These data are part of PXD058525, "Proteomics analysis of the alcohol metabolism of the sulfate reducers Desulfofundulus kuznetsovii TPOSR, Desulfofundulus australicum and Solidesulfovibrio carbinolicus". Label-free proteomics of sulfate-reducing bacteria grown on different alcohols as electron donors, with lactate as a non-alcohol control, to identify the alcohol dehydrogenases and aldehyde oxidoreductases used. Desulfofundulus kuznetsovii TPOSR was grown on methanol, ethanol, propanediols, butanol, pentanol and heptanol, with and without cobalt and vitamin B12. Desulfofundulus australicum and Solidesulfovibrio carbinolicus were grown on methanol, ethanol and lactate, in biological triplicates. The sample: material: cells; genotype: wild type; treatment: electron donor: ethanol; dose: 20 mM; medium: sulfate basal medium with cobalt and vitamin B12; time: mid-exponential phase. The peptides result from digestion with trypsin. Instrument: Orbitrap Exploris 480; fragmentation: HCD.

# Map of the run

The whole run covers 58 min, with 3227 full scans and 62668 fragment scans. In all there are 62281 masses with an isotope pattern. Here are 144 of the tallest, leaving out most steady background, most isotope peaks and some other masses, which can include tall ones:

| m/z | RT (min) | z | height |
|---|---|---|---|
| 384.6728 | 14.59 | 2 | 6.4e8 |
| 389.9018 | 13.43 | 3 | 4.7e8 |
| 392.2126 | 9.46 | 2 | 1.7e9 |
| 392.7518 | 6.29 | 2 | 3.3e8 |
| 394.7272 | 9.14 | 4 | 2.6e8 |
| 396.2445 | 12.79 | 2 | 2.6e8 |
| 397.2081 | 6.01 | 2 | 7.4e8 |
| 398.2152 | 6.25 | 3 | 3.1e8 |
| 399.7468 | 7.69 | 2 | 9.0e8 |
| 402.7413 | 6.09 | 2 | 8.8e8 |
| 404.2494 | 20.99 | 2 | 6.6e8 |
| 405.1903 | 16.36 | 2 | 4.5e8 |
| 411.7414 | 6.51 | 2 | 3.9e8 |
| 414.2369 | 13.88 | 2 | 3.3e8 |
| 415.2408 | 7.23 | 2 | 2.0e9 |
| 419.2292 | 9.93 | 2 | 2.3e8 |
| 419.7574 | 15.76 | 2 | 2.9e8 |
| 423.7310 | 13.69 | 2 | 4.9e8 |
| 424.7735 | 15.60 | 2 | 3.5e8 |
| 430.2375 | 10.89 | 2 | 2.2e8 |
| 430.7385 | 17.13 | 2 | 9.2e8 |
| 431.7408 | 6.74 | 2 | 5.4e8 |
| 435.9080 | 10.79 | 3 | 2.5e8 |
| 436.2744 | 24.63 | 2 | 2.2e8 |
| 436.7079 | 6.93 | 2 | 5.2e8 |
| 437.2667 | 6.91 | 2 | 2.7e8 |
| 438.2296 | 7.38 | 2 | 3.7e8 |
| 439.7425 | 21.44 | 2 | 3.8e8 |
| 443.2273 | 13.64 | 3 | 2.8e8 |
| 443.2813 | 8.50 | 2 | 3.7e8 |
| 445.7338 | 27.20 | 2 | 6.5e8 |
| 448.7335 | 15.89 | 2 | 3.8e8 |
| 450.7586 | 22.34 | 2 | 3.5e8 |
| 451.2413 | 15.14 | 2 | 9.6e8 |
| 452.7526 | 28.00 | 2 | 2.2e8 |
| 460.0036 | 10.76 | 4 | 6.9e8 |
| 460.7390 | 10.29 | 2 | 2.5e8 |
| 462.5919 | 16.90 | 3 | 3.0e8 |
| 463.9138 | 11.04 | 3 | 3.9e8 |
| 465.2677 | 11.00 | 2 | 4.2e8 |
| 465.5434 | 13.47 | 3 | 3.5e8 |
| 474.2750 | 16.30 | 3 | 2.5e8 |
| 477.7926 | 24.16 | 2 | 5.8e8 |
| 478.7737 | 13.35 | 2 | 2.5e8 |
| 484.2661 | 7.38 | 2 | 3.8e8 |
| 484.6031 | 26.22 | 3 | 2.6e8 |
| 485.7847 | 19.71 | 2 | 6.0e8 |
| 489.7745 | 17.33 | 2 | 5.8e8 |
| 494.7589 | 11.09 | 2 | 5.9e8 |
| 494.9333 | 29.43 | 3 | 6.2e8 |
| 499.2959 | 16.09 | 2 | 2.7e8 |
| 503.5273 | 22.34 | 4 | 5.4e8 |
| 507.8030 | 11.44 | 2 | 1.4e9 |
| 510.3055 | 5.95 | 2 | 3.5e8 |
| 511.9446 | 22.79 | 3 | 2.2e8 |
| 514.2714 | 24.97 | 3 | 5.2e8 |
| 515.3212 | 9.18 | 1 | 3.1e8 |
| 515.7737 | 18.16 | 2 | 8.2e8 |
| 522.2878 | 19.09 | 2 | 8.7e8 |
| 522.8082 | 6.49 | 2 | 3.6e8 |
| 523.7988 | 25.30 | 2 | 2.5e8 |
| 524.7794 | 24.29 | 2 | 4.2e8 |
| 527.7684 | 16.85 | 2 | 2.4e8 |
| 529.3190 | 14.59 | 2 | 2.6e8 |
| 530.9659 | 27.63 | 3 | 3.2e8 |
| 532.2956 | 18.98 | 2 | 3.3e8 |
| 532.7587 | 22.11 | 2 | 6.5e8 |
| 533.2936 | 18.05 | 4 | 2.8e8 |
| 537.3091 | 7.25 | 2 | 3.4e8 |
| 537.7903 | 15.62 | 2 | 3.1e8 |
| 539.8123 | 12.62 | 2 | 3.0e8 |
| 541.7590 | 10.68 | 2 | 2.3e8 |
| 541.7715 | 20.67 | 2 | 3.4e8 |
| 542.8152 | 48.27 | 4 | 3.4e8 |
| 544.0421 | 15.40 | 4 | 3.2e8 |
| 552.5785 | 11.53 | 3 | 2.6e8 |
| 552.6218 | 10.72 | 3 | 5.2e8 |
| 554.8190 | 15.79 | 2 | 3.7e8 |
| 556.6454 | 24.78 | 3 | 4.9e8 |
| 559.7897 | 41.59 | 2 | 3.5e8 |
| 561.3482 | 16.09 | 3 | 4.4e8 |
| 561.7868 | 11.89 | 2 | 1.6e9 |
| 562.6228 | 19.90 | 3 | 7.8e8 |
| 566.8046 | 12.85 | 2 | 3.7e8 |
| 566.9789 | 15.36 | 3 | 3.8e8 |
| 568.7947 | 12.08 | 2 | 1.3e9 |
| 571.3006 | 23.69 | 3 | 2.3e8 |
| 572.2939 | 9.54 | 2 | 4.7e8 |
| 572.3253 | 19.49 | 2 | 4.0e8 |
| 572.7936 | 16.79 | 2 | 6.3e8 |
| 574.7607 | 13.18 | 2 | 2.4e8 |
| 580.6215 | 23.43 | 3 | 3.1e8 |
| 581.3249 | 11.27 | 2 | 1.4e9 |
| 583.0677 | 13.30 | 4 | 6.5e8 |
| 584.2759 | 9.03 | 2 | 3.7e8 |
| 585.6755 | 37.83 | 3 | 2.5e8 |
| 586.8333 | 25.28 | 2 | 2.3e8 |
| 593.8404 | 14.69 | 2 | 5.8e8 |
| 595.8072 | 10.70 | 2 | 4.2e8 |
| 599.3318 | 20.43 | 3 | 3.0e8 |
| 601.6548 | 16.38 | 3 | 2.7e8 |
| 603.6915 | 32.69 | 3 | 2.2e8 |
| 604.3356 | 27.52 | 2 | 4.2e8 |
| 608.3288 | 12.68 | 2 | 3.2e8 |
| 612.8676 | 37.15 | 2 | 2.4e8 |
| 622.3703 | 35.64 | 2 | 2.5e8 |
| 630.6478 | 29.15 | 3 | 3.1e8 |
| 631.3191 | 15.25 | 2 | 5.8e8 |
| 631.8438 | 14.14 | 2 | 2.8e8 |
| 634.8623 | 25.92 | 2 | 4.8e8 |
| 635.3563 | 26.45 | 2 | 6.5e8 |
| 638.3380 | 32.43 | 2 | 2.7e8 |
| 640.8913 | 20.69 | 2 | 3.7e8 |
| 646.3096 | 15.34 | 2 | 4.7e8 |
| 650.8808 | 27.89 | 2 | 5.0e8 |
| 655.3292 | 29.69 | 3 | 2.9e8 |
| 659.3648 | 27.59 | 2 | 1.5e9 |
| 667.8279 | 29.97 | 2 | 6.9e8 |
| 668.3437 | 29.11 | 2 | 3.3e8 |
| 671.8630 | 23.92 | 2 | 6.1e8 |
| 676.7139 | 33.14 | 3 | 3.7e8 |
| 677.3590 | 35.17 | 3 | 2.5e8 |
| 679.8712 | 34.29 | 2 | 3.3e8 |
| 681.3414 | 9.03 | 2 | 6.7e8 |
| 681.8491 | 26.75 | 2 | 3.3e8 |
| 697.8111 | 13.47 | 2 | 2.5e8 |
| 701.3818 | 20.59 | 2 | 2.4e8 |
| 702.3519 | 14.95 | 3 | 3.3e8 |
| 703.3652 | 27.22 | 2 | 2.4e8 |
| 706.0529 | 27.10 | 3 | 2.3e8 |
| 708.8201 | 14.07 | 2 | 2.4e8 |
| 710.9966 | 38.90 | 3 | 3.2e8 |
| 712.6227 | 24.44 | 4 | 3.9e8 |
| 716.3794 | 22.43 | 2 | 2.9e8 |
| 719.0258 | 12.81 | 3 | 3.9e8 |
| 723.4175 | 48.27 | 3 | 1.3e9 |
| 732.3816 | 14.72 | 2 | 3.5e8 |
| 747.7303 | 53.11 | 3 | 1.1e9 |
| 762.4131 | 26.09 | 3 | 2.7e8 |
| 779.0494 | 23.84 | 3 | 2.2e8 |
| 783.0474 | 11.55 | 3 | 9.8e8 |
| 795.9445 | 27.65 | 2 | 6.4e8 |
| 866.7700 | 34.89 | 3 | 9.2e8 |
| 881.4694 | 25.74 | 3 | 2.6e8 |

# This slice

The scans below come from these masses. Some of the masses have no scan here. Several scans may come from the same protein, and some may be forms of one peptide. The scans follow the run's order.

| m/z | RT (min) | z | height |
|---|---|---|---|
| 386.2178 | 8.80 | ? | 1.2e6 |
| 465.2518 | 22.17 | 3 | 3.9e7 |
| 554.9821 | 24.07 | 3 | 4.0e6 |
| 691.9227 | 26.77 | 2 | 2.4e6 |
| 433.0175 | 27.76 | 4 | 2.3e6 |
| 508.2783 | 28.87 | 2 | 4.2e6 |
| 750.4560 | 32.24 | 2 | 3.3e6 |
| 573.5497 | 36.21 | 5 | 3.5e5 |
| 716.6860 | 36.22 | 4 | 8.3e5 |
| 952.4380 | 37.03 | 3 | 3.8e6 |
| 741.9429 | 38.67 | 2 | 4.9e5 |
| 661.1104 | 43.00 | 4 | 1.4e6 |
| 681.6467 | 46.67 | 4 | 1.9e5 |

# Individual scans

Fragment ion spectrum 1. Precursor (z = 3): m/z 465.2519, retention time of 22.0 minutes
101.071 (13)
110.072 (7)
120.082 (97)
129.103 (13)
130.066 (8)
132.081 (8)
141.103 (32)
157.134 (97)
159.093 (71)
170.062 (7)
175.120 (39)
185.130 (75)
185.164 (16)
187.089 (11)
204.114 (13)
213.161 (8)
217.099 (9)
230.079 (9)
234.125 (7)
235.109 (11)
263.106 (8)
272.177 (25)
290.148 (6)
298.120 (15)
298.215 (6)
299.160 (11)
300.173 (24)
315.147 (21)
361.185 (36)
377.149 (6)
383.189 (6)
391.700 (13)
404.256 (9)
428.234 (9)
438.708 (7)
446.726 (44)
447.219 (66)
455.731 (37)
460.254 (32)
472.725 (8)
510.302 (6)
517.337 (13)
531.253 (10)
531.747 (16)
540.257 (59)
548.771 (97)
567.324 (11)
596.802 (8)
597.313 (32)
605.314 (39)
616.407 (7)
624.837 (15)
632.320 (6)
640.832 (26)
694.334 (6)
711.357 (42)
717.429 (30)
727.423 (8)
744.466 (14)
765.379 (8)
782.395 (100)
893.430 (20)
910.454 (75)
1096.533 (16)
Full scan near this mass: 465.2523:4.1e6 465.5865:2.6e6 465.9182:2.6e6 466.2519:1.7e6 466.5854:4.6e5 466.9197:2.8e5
Identified fragments:
m/z 101.071: Imm-Q
m/z 110.072: Imm-H
m/z 157.134: a2
m/z 159.093: Imm-W
m/z 175.120: y1
m/z 185.130: b2
m/z 272.177: int LW-CO
m/z 290.148: y2
m/z 298.215: b3
m/z 299.160: y5(2+)
m/z 300.173: int LW
m/z 315.147: int WQ
m/z 361.185: y3
m/z 383.189: y7-NH3(2+)
m/z 391.700: y7(2+)
m/z 428.234: int LWQ
m/z 446.726: y8-H2O(2+)
m/z 447.219: y8-NH3(2+)
m/z 455.731: y8(2+)
m/z 460.254: y4
m/z 540.257: y9-NH3(2+)
m/z 548.771: y9(2+)
m/z 596.802: y10-NH3(2+)
m/z 597.313: y5
m/z 605.314: y10(2+)
m/z 632.320: y11-NH3(2+)
m/z 640.832: y11(2+)
m/z 694.334: y6-NH3
m/z 711.357: y6
m/z 782.395: y7
m/z 893.430: y8-NH3
m/z 910.454: y8
m/z 1096.533: y9
Peptide: LALWQANHVADR
Assignment confidence: secure
Source protein: Porphobilinogen deaminase (hemC, A0A4P6HNC7, Solidesulfovibrio carbinolicus)

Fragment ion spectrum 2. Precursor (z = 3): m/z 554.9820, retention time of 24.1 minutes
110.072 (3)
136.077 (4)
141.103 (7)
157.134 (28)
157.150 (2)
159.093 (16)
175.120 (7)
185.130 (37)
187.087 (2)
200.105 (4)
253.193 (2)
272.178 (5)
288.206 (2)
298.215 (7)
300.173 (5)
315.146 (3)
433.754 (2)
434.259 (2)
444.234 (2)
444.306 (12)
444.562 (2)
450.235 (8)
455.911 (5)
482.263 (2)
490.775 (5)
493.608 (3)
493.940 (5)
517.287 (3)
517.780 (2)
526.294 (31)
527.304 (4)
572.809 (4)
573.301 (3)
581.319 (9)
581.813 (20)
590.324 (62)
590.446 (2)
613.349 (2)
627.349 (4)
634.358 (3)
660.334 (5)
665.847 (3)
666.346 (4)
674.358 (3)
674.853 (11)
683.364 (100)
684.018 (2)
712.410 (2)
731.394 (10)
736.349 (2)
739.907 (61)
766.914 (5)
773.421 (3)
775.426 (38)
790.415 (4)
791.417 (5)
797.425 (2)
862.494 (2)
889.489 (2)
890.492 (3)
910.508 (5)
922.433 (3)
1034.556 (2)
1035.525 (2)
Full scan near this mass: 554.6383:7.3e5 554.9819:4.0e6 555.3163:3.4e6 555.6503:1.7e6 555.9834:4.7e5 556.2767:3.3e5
Relative to scan 1, this peptide measures about 269.19 Da heavier. The peaks in common include scan 1's b2, b3 and y1. Shifted by that mass, divided by the ion's charge: scan 1's y5(2+) to 433.754 (y7(2+) here), y7(2+) to 526.294 (y9(2+) here), y8(2+) to 590.324 (y10(2+) here), y9(2+) to 683.364 (y11(2+) here), y10(2+) to 739.907 (y12(2+) here).
Identified fragments:
m/z 110.072: Imm-H
m/z 157.134: a2
m/z 159.093: Imm-W
m/z 175.120: y1
m/z 185.130: b2
m/z 200.105: int QA
m/z 272.178: int LW-CO
m/z 288.206: y2
m/z 298.215: b3
m/z 300.173: int LW
m/z 315.146: int WQ
m/z 433.754: y7(2+)
m/z 434.259: y7(2+) iso1
m/z 444.306: y3
m/z 455.911: y11(3+)
m/z 482.263: y8-NH3(2+)
m/z 490.775: y8(2+)
m/z 493.608: y12(3+)
m/z 493.940: y12(3+) iso1
m/z 517.287: b9(2+)
m/z 517.780: y9-NH3(2+)
m/z 526.294: y9(2+)
m/z 581.319: y10-H2O(2+)
m/z 581.813: y10-NH3(2+)
m/z 590.324: y10(2+)
m/z 613.349: y5-NH3
m/z 674.358: y11-H2O(2+)
m/z 674.853: y11-NH3(2+)
m/z 683.364: y11(2+)
m/z 712.410: y6-NH3
m/z 731.394: y12-NH3(2+)
m/z 739.907: y12(2+)
m/z 766.914: y13-NH3(2+)
m/z 775.426: y13(2+)
m/z 1034.556: y9-NH3
Peptide: LALWQANHVADRLR
Assignment confidence: secure
Source protein: Porphobilinogen deaminase (hemC, A0A4P6HNC7, Solidesulfovibrio carbinolicus)

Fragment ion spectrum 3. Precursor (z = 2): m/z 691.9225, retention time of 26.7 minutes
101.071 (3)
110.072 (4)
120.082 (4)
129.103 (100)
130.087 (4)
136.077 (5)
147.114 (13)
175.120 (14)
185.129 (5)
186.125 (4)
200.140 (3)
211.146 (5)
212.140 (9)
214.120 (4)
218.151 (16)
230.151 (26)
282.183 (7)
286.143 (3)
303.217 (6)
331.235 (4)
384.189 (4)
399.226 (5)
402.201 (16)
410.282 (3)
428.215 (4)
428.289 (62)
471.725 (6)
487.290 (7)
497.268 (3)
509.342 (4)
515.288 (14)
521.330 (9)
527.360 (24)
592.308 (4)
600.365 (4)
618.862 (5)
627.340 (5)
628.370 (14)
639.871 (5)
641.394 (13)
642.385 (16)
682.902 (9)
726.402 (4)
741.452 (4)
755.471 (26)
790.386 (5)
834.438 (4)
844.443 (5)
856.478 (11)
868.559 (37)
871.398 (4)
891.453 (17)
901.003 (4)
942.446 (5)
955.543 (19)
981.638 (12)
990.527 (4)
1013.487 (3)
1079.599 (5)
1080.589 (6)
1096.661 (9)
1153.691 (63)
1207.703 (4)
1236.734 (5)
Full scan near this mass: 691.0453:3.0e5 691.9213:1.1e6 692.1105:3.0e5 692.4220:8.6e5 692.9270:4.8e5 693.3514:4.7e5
Identified fragments:
m/z 129.103: y1-H2O
m/z 130.087: y1-NH3
m/z 147.114: y1
m/z 185.129: int LA
m/z 186.125: int KG
m/z 200.140: y2-H2O
m/z 211.146: int PL
m/z 212.140: b2-H2O
m/z 218.151: y2
m/z 230.151: b2
m/z 282.183: int PLA
m/z 286.143: int GDI
m/z 331.235: y3
m/z 384.189: b4-H2O
m/z 399.226: int GDII
m/z 402.201: b4
m/z 428.289: y4
m/z 487.290: a5
m/z 497.268: b5-H2O
m/z 515.288: b5
m/z 527.360: y5
m/z 618.862: b12(2+)
m/z 628.370: b6
m/z 641.394: y12(2+)
m/z 642.385: y6
m/z 741.452: b7
m/z 755.471: y7
m/z 856.478: b8
m/z 868.559: y8
m/z 955.543: b9
m/z 981.638: y9
m/z 1096.661: y10
m/z 1153.691: y11
m/z 1236.734: b12
Peptide: TKGDIILDVPLAK
Assignment confidence: secure
Source protein: Porphobilinogen deaminase (hemC, A0A4P6HNC7, Solidesulfovibrio carbinolicus)

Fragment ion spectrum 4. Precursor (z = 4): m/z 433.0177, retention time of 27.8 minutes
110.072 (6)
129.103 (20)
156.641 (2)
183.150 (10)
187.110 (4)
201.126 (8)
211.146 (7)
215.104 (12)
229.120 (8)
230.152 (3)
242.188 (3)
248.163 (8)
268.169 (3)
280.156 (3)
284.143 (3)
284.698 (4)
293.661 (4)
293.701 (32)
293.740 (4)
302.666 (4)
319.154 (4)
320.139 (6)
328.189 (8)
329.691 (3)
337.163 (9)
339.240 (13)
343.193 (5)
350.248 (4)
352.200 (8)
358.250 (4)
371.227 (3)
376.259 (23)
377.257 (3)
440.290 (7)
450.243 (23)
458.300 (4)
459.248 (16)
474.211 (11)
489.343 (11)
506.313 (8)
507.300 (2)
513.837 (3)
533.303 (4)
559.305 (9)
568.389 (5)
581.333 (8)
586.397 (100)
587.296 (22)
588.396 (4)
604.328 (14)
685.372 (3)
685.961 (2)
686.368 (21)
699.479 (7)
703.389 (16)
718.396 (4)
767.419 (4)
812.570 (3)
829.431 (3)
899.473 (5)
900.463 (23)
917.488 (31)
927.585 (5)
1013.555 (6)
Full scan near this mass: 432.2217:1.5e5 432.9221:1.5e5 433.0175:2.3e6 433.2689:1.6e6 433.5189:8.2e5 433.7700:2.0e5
Identified fragments:
m/z 110.072: Imm-H
m/z 129.103: y1-H2O
m/z 183.150: int LP-CO
m/z 187.110: int VD-CO
m/z 201.126: int DL-CO
m/z 211.146: int LP
m/z 215.104: int VD
m/z 229.120: int DL
m/z 230.152: y2-H2O
m/z 242.188: int IK
m/z 248.163: y2
m/z 268.169: int PGL
m/z 284.698: y5-H2O(2+)
m/z 293.661: b6-H2O(2+)
m/z 293.701: y5(2+)
m/z 302.666: b6(2+)
m/z 319.154: b3-H2O
m/z 320.139: b3-NH3
m/z 328.189: int VDL
m/z 337.163: b3
m/z 339.240: int PIK
m/z 343.193: b7-H2O(2+)
m/z 350.248: y6(2+)
m/z 352.200: b7(2+)
m/z 358.250: y3-H2O
m/z 376.259: y3
m/z 440.290: int PIKT
m/z 450.243: b9-H2O(2+)
m/z 459.248: b9(2+)
m/z 474.211: b5-NH3
m/z 489.343: y4
m/z 513.837: y9(2+)
m/z 568.389: y5-H2O
m/z 581.333: int PGLVVD
m/z 586.397: y5
m/z 587.296: b6-NH3
m/z 604.328: b6
m/z 685.372: b7-H2O
m/z 686.368: b7-NH3
m/z 699.479: y6
m/z 703.389: b7
m/z 812.570: y7
m/z 899.473: b9-H2O
m/z 900.463: b9-NH3
m/z 917.488: b9
m/z 927.585: y8
m/z 1013.555: b10-NH3
Peptide: QAHPGLVVDLLPIKTK
Assignment confidence: secure
Source protein: Porphobilinogen deaminase (hemC, A0A4P6HNC7, Solidesulfovibrio carbinolicus)

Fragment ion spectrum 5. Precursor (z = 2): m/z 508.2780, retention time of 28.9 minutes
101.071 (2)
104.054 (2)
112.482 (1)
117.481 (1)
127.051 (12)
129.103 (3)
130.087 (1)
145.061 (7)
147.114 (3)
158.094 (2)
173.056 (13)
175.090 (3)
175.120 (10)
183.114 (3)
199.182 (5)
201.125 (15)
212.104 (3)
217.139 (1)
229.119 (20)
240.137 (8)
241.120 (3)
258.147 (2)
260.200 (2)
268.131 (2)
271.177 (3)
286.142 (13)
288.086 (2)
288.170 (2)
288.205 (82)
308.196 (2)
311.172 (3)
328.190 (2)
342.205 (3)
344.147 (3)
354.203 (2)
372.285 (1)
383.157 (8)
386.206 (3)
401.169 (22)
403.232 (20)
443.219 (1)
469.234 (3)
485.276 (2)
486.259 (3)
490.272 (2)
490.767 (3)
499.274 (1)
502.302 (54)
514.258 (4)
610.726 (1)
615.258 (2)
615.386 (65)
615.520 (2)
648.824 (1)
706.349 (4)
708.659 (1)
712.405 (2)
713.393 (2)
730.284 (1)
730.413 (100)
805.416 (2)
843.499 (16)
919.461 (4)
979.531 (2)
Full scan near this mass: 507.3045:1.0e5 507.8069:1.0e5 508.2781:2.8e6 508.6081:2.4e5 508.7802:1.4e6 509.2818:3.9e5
Identified fragments:
m/z 145.061: a2
m/z 158.094: y1-NH3
m/z 173.056: b2
m/z 175.120: y1
m/z 201.125: int DL-CO
m/z 229.119: int DL
m/z 258.147: a3
m/z 268.131: b3-H2O
m/z 271.177: y2-NH3
m/z 286.142: b3
m/z 288.205: y2
m/z 308.196: y5(2+)
m/z 328.190: int DIV
m/z 342.205: int LDI
m/z 344.147: int DLD
m/z 383.157: b4-H2O
m/z 386.206: y3-NH3
m/z 401.169: b4
m/z 403.232: y3
m/z 443.219: int DIVD
m/z 485.276: y4-NH3
m/z 486.259: a5
m/z 499.274: prec-H2O(2+)
m/z 502.302: y4
m/z 514.258: b5
m/z 615.386: y5
m/z 712.405: y6-H2O
m/z 713.393: y6-NH3
m/z 730.413: y6
m/z 843.499: y7
Peptide: GDLDIVDLR
Assignment confidence: secure
Source protein: Porphobilinogen deaminase (hemC, A0A4P6HNC7, Solidesulfovibrio carbinolicus)

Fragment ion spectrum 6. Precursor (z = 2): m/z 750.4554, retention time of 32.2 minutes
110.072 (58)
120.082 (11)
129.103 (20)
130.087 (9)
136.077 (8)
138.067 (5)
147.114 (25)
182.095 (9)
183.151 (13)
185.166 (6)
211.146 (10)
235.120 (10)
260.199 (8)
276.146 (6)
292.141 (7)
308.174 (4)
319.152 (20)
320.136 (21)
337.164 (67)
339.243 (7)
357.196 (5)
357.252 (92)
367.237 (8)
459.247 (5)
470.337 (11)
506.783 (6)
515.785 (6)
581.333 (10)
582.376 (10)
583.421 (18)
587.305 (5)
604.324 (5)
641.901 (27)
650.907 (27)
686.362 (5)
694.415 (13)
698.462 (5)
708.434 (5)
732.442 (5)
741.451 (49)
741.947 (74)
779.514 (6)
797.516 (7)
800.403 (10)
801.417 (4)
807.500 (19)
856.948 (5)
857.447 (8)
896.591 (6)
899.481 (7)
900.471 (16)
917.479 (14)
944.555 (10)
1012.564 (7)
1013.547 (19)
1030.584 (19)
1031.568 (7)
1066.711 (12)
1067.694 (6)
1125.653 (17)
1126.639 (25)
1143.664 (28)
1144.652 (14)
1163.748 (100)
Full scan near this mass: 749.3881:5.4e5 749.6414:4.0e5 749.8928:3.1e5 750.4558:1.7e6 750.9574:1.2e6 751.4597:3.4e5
Compared with scan 4, this peptide measures about 229.15 Da lighter. Recurring here: scan 4's b3, b6, b9 and b9(2+). Moved by the same mass: that scan's y3 to 147.114 (y1 here), y4 to 260.199 (y2 here), y5 to 357.252 (y3 here), y6 to 470.337 (y4 here), y7 to 583.421 (y5 here).
Identified fragments:
m/z 110.072: Imm-H
m/z 129.103: y1-H2O
m/z 130.087: y1-NH3
m/z 147.114: y1
m/z 182.095: b2-H2O
m/z 183.151: int LP-CO
m/z 211.146: int LP
m/z 235.120: int HP
m/z 260.199: y2
m/z 292.141: int HPG
m/z 319.152: b3-H2O
m/z 320.136: b3-NH3
m/z 337.164: b3
m/z 339.243: y3-H2O
m/z 357.252: y3
m/z 367.237: int PGLV
m/z 459.247: b9(2+)
m/z 470.337: y4
m/z 506.783: b10-H2O(2+)
m/z 515.785: b10(2+)
m/z 581.333: int PGLVVD
m/z 582.376: y11(2+)
m/z 583.421: y5
m/z 587.305: b6-NH3
m/z 604.324: b6
m/z 641.901: y12-H2O(2+)
m/z 650.907: y12(2+)
m/z 686.362: b7-NH3
m/z 741.451: prec-H2O(2+)
m/z 741.947: prec-NH3(2+)
m/z 779.514: y7-H2O
m/z 797.516: y7
m/z 896.591: y8
m/z 899.481: b9-H2O
m/z 900.471: b9-NH3
m/z 917.479: b9
m/z 1012.564: b10-H2O
m/z 1013.547: b10-NH3
m/z 1030.584: b10
m/z 1125.653: b11-H2O
m/z 1126.639: b11-NH3
m/z 1143.664: b11
m/z 1163.748: y11
Peptide: QAHPGLVVDLLPIK
Assignment confidence: secure
Source protein: Porphobilinogen deaminase (hemC, A0A4P6HNC7, Solidesulfovibrio carbinolicus)

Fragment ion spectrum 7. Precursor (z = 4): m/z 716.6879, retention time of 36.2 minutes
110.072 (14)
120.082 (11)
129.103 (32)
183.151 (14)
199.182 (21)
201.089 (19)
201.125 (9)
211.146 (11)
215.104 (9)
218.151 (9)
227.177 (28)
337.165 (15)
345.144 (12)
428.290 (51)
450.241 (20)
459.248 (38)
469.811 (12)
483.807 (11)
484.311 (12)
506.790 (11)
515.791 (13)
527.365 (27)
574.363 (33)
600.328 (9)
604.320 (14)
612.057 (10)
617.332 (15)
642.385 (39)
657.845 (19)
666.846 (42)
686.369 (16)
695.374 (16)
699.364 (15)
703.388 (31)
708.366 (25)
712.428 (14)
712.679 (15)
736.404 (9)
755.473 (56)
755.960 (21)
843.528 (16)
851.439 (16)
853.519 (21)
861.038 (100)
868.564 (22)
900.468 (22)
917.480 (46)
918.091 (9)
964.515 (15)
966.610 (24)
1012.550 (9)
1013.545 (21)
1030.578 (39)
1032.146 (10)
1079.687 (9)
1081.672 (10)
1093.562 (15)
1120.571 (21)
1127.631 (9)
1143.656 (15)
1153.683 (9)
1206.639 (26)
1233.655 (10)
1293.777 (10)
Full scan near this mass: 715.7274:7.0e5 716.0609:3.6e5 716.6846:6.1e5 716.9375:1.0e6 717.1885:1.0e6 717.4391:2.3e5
Compared with scan 4, the neutral mass is about 1134.68 Da heavier. Shared peaks include scan 4's b3, b6, b7, b9 and b9(2+). Shifted by that mass, divided by the ion's charge: that scan's y5(2+) to 861.038 (y16(2+) here).
Identified fragments:
m/z 110.072: Imm-H
m/z 129.103: y1-H2O
m/z 183.151: int LP-CO
m/z 201.125: y2-NH3
m/z 211.146: int LP
m/z 215.104: int VD
m/z 218.151: y2
m/z 337.165: b3
m/z 428.290: y4
m/z 450.241: b9-H2O(2+)
m/z 459.248: b9(2+)
m/z 506.790: b10-H2O(2+)
m/z 515.791: b10(2+)
m/z 527.365: y5
m/z 574.363: y16(3+)
m/z 604.320: b6
m/z 612.057: y17(3+)
m/z 642.385: y6
m/z 686.369: b7-NH3
m/z 703.388: b7
m/z 712.428: prec-NH3(4+)
m/z 712.679: prec-NH3(4+) iso1
m/z 755.473: y7
m/z 755.960: y14(2+)
m/z 861.038: y16(2+)
m/z 868.564: y8
m/z 900.468: b9-NH3
m/z 917.480: b9
m/z 1012.550: b10-H2O
m/z 1013.545: b10-NH3
m/z 1030.578: b10
m/z 1143.656: b11
m/z 1153.683: y11
Peptide: QAHPGLVVDLLPIKTKGDIILDVPLAK
Assignment confidence: secure
Source protein: Porphobilinogen deaminase (hemC, A0A4P6HNC7, Solidesulfovibrio carbinolicus)
Probable co-eluting peptide: ILLELDGEYIVR, charge 2, m/z 716.91; its peaks: b2 227.177, y6 736.404, y8 964.515, y9 1093.562, y10 1206.639

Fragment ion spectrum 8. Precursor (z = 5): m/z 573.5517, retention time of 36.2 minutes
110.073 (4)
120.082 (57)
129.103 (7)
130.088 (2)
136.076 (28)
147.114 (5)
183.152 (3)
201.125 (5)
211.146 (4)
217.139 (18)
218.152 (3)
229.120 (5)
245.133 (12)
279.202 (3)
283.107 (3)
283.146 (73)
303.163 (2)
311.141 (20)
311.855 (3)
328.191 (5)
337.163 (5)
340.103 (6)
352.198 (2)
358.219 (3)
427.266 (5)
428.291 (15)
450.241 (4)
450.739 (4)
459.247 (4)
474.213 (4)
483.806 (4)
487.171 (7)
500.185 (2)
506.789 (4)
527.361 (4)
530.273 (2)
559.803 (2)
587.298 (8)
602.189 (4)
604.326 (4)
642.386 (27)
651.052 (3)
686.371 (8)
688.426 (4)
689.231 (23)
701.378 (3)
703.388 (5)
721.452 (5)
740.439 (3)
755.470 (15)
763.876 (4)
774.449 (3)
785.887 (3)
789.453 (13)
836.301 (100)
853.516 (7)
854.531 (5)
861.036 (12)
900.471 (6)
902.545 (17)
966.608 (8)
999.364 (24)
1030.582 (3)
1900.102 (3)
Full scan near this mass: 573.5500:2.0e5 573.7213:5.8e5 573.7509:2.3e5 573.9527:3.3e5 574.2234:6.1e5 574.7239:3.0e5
The same neutral mass as scan 7, at another charge and at about the same time. Recurring here: scan 7's b9(2+), b10, y2, y4, y5, y6, y7 and y16(2+).
Identified fragments:
m/z 110.073: Imm-H
m/z 129.103: y1-H2O
m/z 130.088: y1-NH3
m/z 147.114: y1
m/z 201.125: y2-NH3
m/z 218.152: y2
m/z 328.191: int VDL
m/z 337.163: b3
m/z 352.198: b7(2+)
m/z 428.291: y4
m/z 450.241: b9-H2O(2+)
m/z 450.739: b9-NH3(2+)
m/z 459.247: b9(2+)
m/z 474.213: b5-NH3
m/z 506.789: b10-H2O(2+)
m/z 527.361: y5
m/z 587.298: b6-NH3
m/z 604.326: b6
m/z 642.386: y6
m/z 686.371: b7-NH3
m/z 703.388: b7
m/z 755.470: y7
m/z 861.036: y16(2+)
m/z 900.471: b9-NH3
m/z 1030.582: b10
Peptide: QAHPGLVVDLLPIKTKGDIILDVPLAK
Assignment confidence: probable
Source protein: Porphobilinogen deaminase (hemC, A0A4P6HNC7, Solidesulfovibrio carbinolicus)

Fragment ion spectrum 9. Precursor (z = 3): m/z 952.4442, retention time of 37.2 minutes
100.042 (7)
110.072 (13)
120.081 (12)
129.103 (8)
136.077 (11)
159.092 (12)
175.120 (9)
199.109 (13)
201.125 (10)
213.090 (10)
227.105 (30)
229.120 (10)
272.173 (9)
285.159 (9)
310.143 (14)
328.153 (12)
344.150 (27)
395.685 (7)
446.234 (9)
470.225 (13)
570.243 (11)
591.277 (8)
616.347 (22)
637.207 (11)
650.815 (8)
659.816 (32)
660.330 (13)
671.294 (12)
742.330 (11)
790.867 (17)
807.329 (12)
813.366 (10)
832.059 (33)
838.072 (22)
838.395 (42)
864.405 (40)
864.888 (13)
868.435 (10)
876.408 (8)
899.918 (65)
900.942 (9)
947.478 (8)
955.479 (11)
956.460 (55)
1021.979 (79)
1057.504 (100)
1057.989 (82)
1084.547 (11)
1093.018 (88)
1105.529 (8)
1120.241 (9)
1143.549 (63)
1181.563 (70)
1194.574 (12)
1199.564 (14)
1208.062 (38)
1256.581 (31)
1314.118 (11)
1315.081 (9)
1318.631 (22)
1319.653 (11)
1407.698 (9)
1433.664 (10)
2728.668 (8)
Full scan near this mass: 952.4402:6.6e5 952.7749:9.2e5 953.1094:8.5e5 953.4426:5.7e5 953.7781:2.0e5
Identified fragments:
m/z 110.072: Imm-H
m/z 120.081: Imm-F
m/z 175.120: y1
m/z 199.109: int PE-CO
m/z 201.125: a2
m/z 213.090: int DP
m/z 227.105: int PE
m/z 229.120: b2
m/z 310.143: int PET-H2O
m/z 328.153: int PET
m/z 344.150: b3
m/z 446.234: y4
m/z 470.225: int PETAA
m/z 570.243: b5
m/z 591.277: y11(2+)
m/z 616.347: y6
m/z 650.815: y12-H2O(2+)
m/z 659.816: y12(2+)
m/z 671.294: b6
m/z 742.330: b7
m/z 790.867: y14(2+)
m/z 813.366: b8
m/z 864.405: y15(2+)
m/z 868.435: y8
m/z 876.408: y24(3+)
m/z 899.918: y16(2+)
m/z 955.479: y9
m/z 956.460: y17(2+)
m/z 1021.979: y18(2+)
m/z 1057.504: b10
m/z 1093.018: y20(2+)
m/z 1143.549: y21(2+)
m/z 1181.563: y11
m/z 1199.564: y22-NH3(2+)
m/z 1208.062: y22(2+)
m/z 1256.581: y23(2+)
m/z 1314.118: y24(2+)
m/z 1318.631: y12
m/z 1433.664: y13
Peptide: LDDPETAAMLAFFDHPESHDAVAAER
Assignment confidence: secure
Source protein: Porphobilinogen deaminase (hemC, A0A4P6HNC7, Solidesulfovibrio carbinolicus)

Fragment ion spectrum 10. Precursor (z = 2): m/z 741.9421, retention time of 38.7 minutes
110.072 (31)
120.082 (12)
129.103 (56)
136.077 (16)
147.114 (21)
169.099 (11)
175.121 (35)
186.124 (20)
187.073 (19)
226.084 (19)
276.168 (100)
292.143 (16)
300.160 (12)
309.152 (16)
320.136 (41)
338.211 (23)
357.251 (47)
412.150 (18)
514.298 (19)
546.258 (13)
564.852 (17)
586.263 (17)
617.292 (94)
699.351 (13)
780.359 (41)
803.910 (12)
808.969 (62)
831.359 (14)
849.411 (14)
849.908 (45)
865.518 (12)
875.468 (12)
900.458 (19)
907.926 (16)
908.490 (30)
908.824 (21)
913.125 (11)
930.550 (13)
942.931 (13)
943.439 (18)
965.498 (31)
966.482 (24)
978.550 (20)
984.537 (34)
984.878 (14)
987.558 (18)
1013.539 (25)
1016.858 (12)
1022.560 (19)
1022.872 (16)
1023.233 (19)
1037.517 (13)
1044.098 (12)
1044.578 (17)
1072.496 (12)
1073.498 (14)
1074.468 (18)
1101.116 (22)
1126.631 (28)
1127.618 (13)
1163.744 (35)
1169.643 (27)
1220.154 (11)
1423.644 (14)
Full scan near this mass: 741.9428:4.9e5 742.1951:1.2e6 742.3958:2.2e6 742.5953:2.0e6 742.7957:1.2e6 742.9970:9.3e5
Relative to scan 6, the neutral mass is about 17.03 Da lighter. Shared peaks include that scan's y1, y3 and y11. Moved by the same mass: scan 6's b3 to 320.136, b9 to 900.458, b10 to 1013.539, b11 to 1126.631.
Identified fragments:
m/z 110.072: Imm-H
m/z 129.103: y1-H2O
m/z 147.114: y1
m/z 292.143: a3
m/z 320.136: b3
m/z 357.251: y3
m/z 900.458: b9
m/z 1013.539: b10
m/z 1126.631: b11
m/z 1163.744: y11
Peptide: (pyro)-QAHPGLVVDLLPIK
Assignment confidence: probable
Source protein: Porphobilinogen deaminase (hemC, A0A4P6HNC7, Solidesulfovibrio carbinolicus)

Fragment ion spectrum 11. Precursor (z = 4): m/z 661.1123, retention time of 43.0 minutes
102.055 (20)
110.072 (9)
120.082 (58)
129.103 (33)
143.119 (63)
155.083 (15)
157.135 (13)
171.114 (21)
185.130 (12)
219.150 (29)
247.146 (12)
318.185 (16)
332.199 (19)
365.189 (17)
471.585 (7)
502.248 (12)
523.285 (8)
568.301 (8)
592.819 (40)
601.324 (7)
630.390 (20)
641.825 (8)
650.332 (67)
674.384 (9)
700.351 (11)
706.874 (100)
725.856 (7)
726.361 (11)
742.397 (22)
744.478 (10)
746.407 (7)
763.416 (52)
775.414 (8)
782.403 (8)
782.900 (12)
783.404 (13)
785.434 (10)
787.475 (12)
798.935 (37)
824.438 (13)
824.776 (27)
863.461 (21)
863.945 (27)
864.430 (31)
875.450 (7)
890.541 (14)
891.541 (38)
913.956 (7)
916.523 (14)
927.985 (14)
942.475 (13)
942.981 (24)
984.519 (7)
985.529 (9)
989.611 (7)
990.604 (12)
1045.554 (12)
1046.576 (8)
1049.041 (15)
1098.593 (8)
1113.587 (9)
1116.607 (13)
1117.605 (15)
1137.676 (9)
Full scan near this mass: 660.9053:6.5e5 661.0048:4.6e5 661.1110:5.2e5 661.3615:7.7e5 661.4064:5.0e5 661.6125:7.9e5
Identified fragments:
m/z 102.055: Imm-E
m/z 110.072: Imm-H
m/z 120.082: Imm-F
m/z 129.103: y1-H2O
m/z 143.119: a2
m/z 171.114: b2
m/z 219.150: int FV-CO
m/z 247.146: int FV
m/z 318.185: b3
m/z 365.189: y3
m/z 471.585: y13(3+)
m/z 502.248: y4
m/z 523.285: b9(2+)
m/z 592.819: y11(2+)
m/z 601.324: y5
m/z 641.825: y12-NH3(2+)
m/z 650.332: y12(2+)
m/z 674.384: b6
m/z 706.874: y13(2+)
m/z 742.397: y20(3+)
m/z 763.416: y14(2+)
m/z 775.414: y21(3+)
m/z 785.434: y7
m/z 787.475: b7
m/z 798.935: y15(2+)
m/z 824.438: y22(3+)
m/z 824.776: y22(3+) iso1
m/z 863.461: y16(2+)
m/z 916.523: b8
m/z 927.985: y17(2+)
m/z 984.519: y18(2+)
m/z 985.529: b18(2+)
m/z 1045.554: b9
m/z 1049.041: y19(2+)
m/z 1098.593: b10-H2O
m/z 1116.607: b10
m/z 1117.605: b10 iso1
Peptide: GLFVKEIEEALLDGRADLAVHSMK
Assignment confidence: secure
Source protein: Porphobilinogen deaminase (hemC, A0A4P6HNC7, Solidesulfovibrio carbinolicus)
Probable co-eluting peptide: ALFVFLPITTAK, charge 2, m/z 660.91; its peaks: b2 185.130, b3 332.199, y6 630.390, y8 890.541, y9 989.611

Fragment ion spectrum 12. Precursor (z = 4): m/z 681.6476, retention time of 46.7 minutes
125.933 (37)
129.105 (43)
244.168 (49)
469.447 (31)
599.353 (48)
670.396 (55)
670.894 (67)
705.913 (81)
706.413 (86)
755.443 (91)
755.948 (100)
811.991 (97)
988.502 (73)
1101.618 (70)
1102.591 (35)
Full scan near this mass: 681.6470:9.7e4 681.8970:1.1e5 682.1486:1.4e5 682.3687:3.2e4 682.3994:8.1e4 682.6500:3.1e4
Identified fragments:
m/z 129.105: y1-H2O
m/z 244.168: y2
m/z 599.353: y11(2+)
m/z 670.396: y13(2+)
m/z 670.894: y13(2+) iso1
m/z 705.913: y14(2+)
m/z 706.413: y14(2+) iso1
m/z 755.443: y15(2+)
m/z 755.948: y15(2+) iso1
m/z 811.991: y16(2+)
m/z 988.502: b9
m/z 1101.618: b10
Peptide: KLLDGQFDAIIVAAAGLNRLELSAPK
Assignment confidence: probable
Source protein: Porphobilinogen deaminase (hemC, A0A4P6HNC7, Solidesulfovibrio carbinolicus)

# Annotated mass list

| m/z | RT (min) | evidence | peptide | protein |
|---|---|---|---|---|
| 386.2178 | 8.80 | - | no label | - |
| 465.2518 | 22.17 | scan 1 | LALWQANHVADR | hemC |
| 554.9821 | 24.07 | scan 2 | LALWQANHVADRLR | hemC |
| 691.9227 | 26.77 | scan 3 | TKGDIILDVPLAK | hemC |
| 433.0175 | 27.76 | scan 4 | QAHPGLVVDLLPIKTK | hemC |
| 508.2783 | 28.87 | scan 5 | GDLDIVDLR | hemC |
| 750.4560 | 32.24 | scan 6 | QAHPGLVVDLLPIK | hemC |
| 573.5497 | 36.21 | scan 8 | QAHPGLVVDLLPIKTKGDIILDVPLAK | hemC |
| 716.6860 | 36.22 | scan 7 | QAHPGLVVDLLPIKTKGDIILDVPLAK | hemC |
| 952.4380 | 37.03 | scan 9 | LDDPETAAMLAFFDHPESHDAVAAER | hemC |
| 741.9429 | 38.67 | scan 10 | (pyro)-QAHPGLVVDLLPIK | hemC |
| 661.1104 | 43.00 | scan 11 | GLFVKEIEEALLDGRADLAVHSMK | hemC |
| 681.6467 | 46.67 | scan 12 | KLLDGQFDAIIVAAAGLNRLELSAPK | hemC |

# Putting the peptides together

- Scans 1, 2, 3, 4, 5, 6, 7, 8, 9, 10, 11 and 12: 10 peptides of Porphobilinogen deaminase (hemC, A0A4P6HNC7, Solidesulfovibrio carbinolicus). These scans cover residues 14-54, 59-82, 140-148, 157-182 and 206-231 of its 311 residues.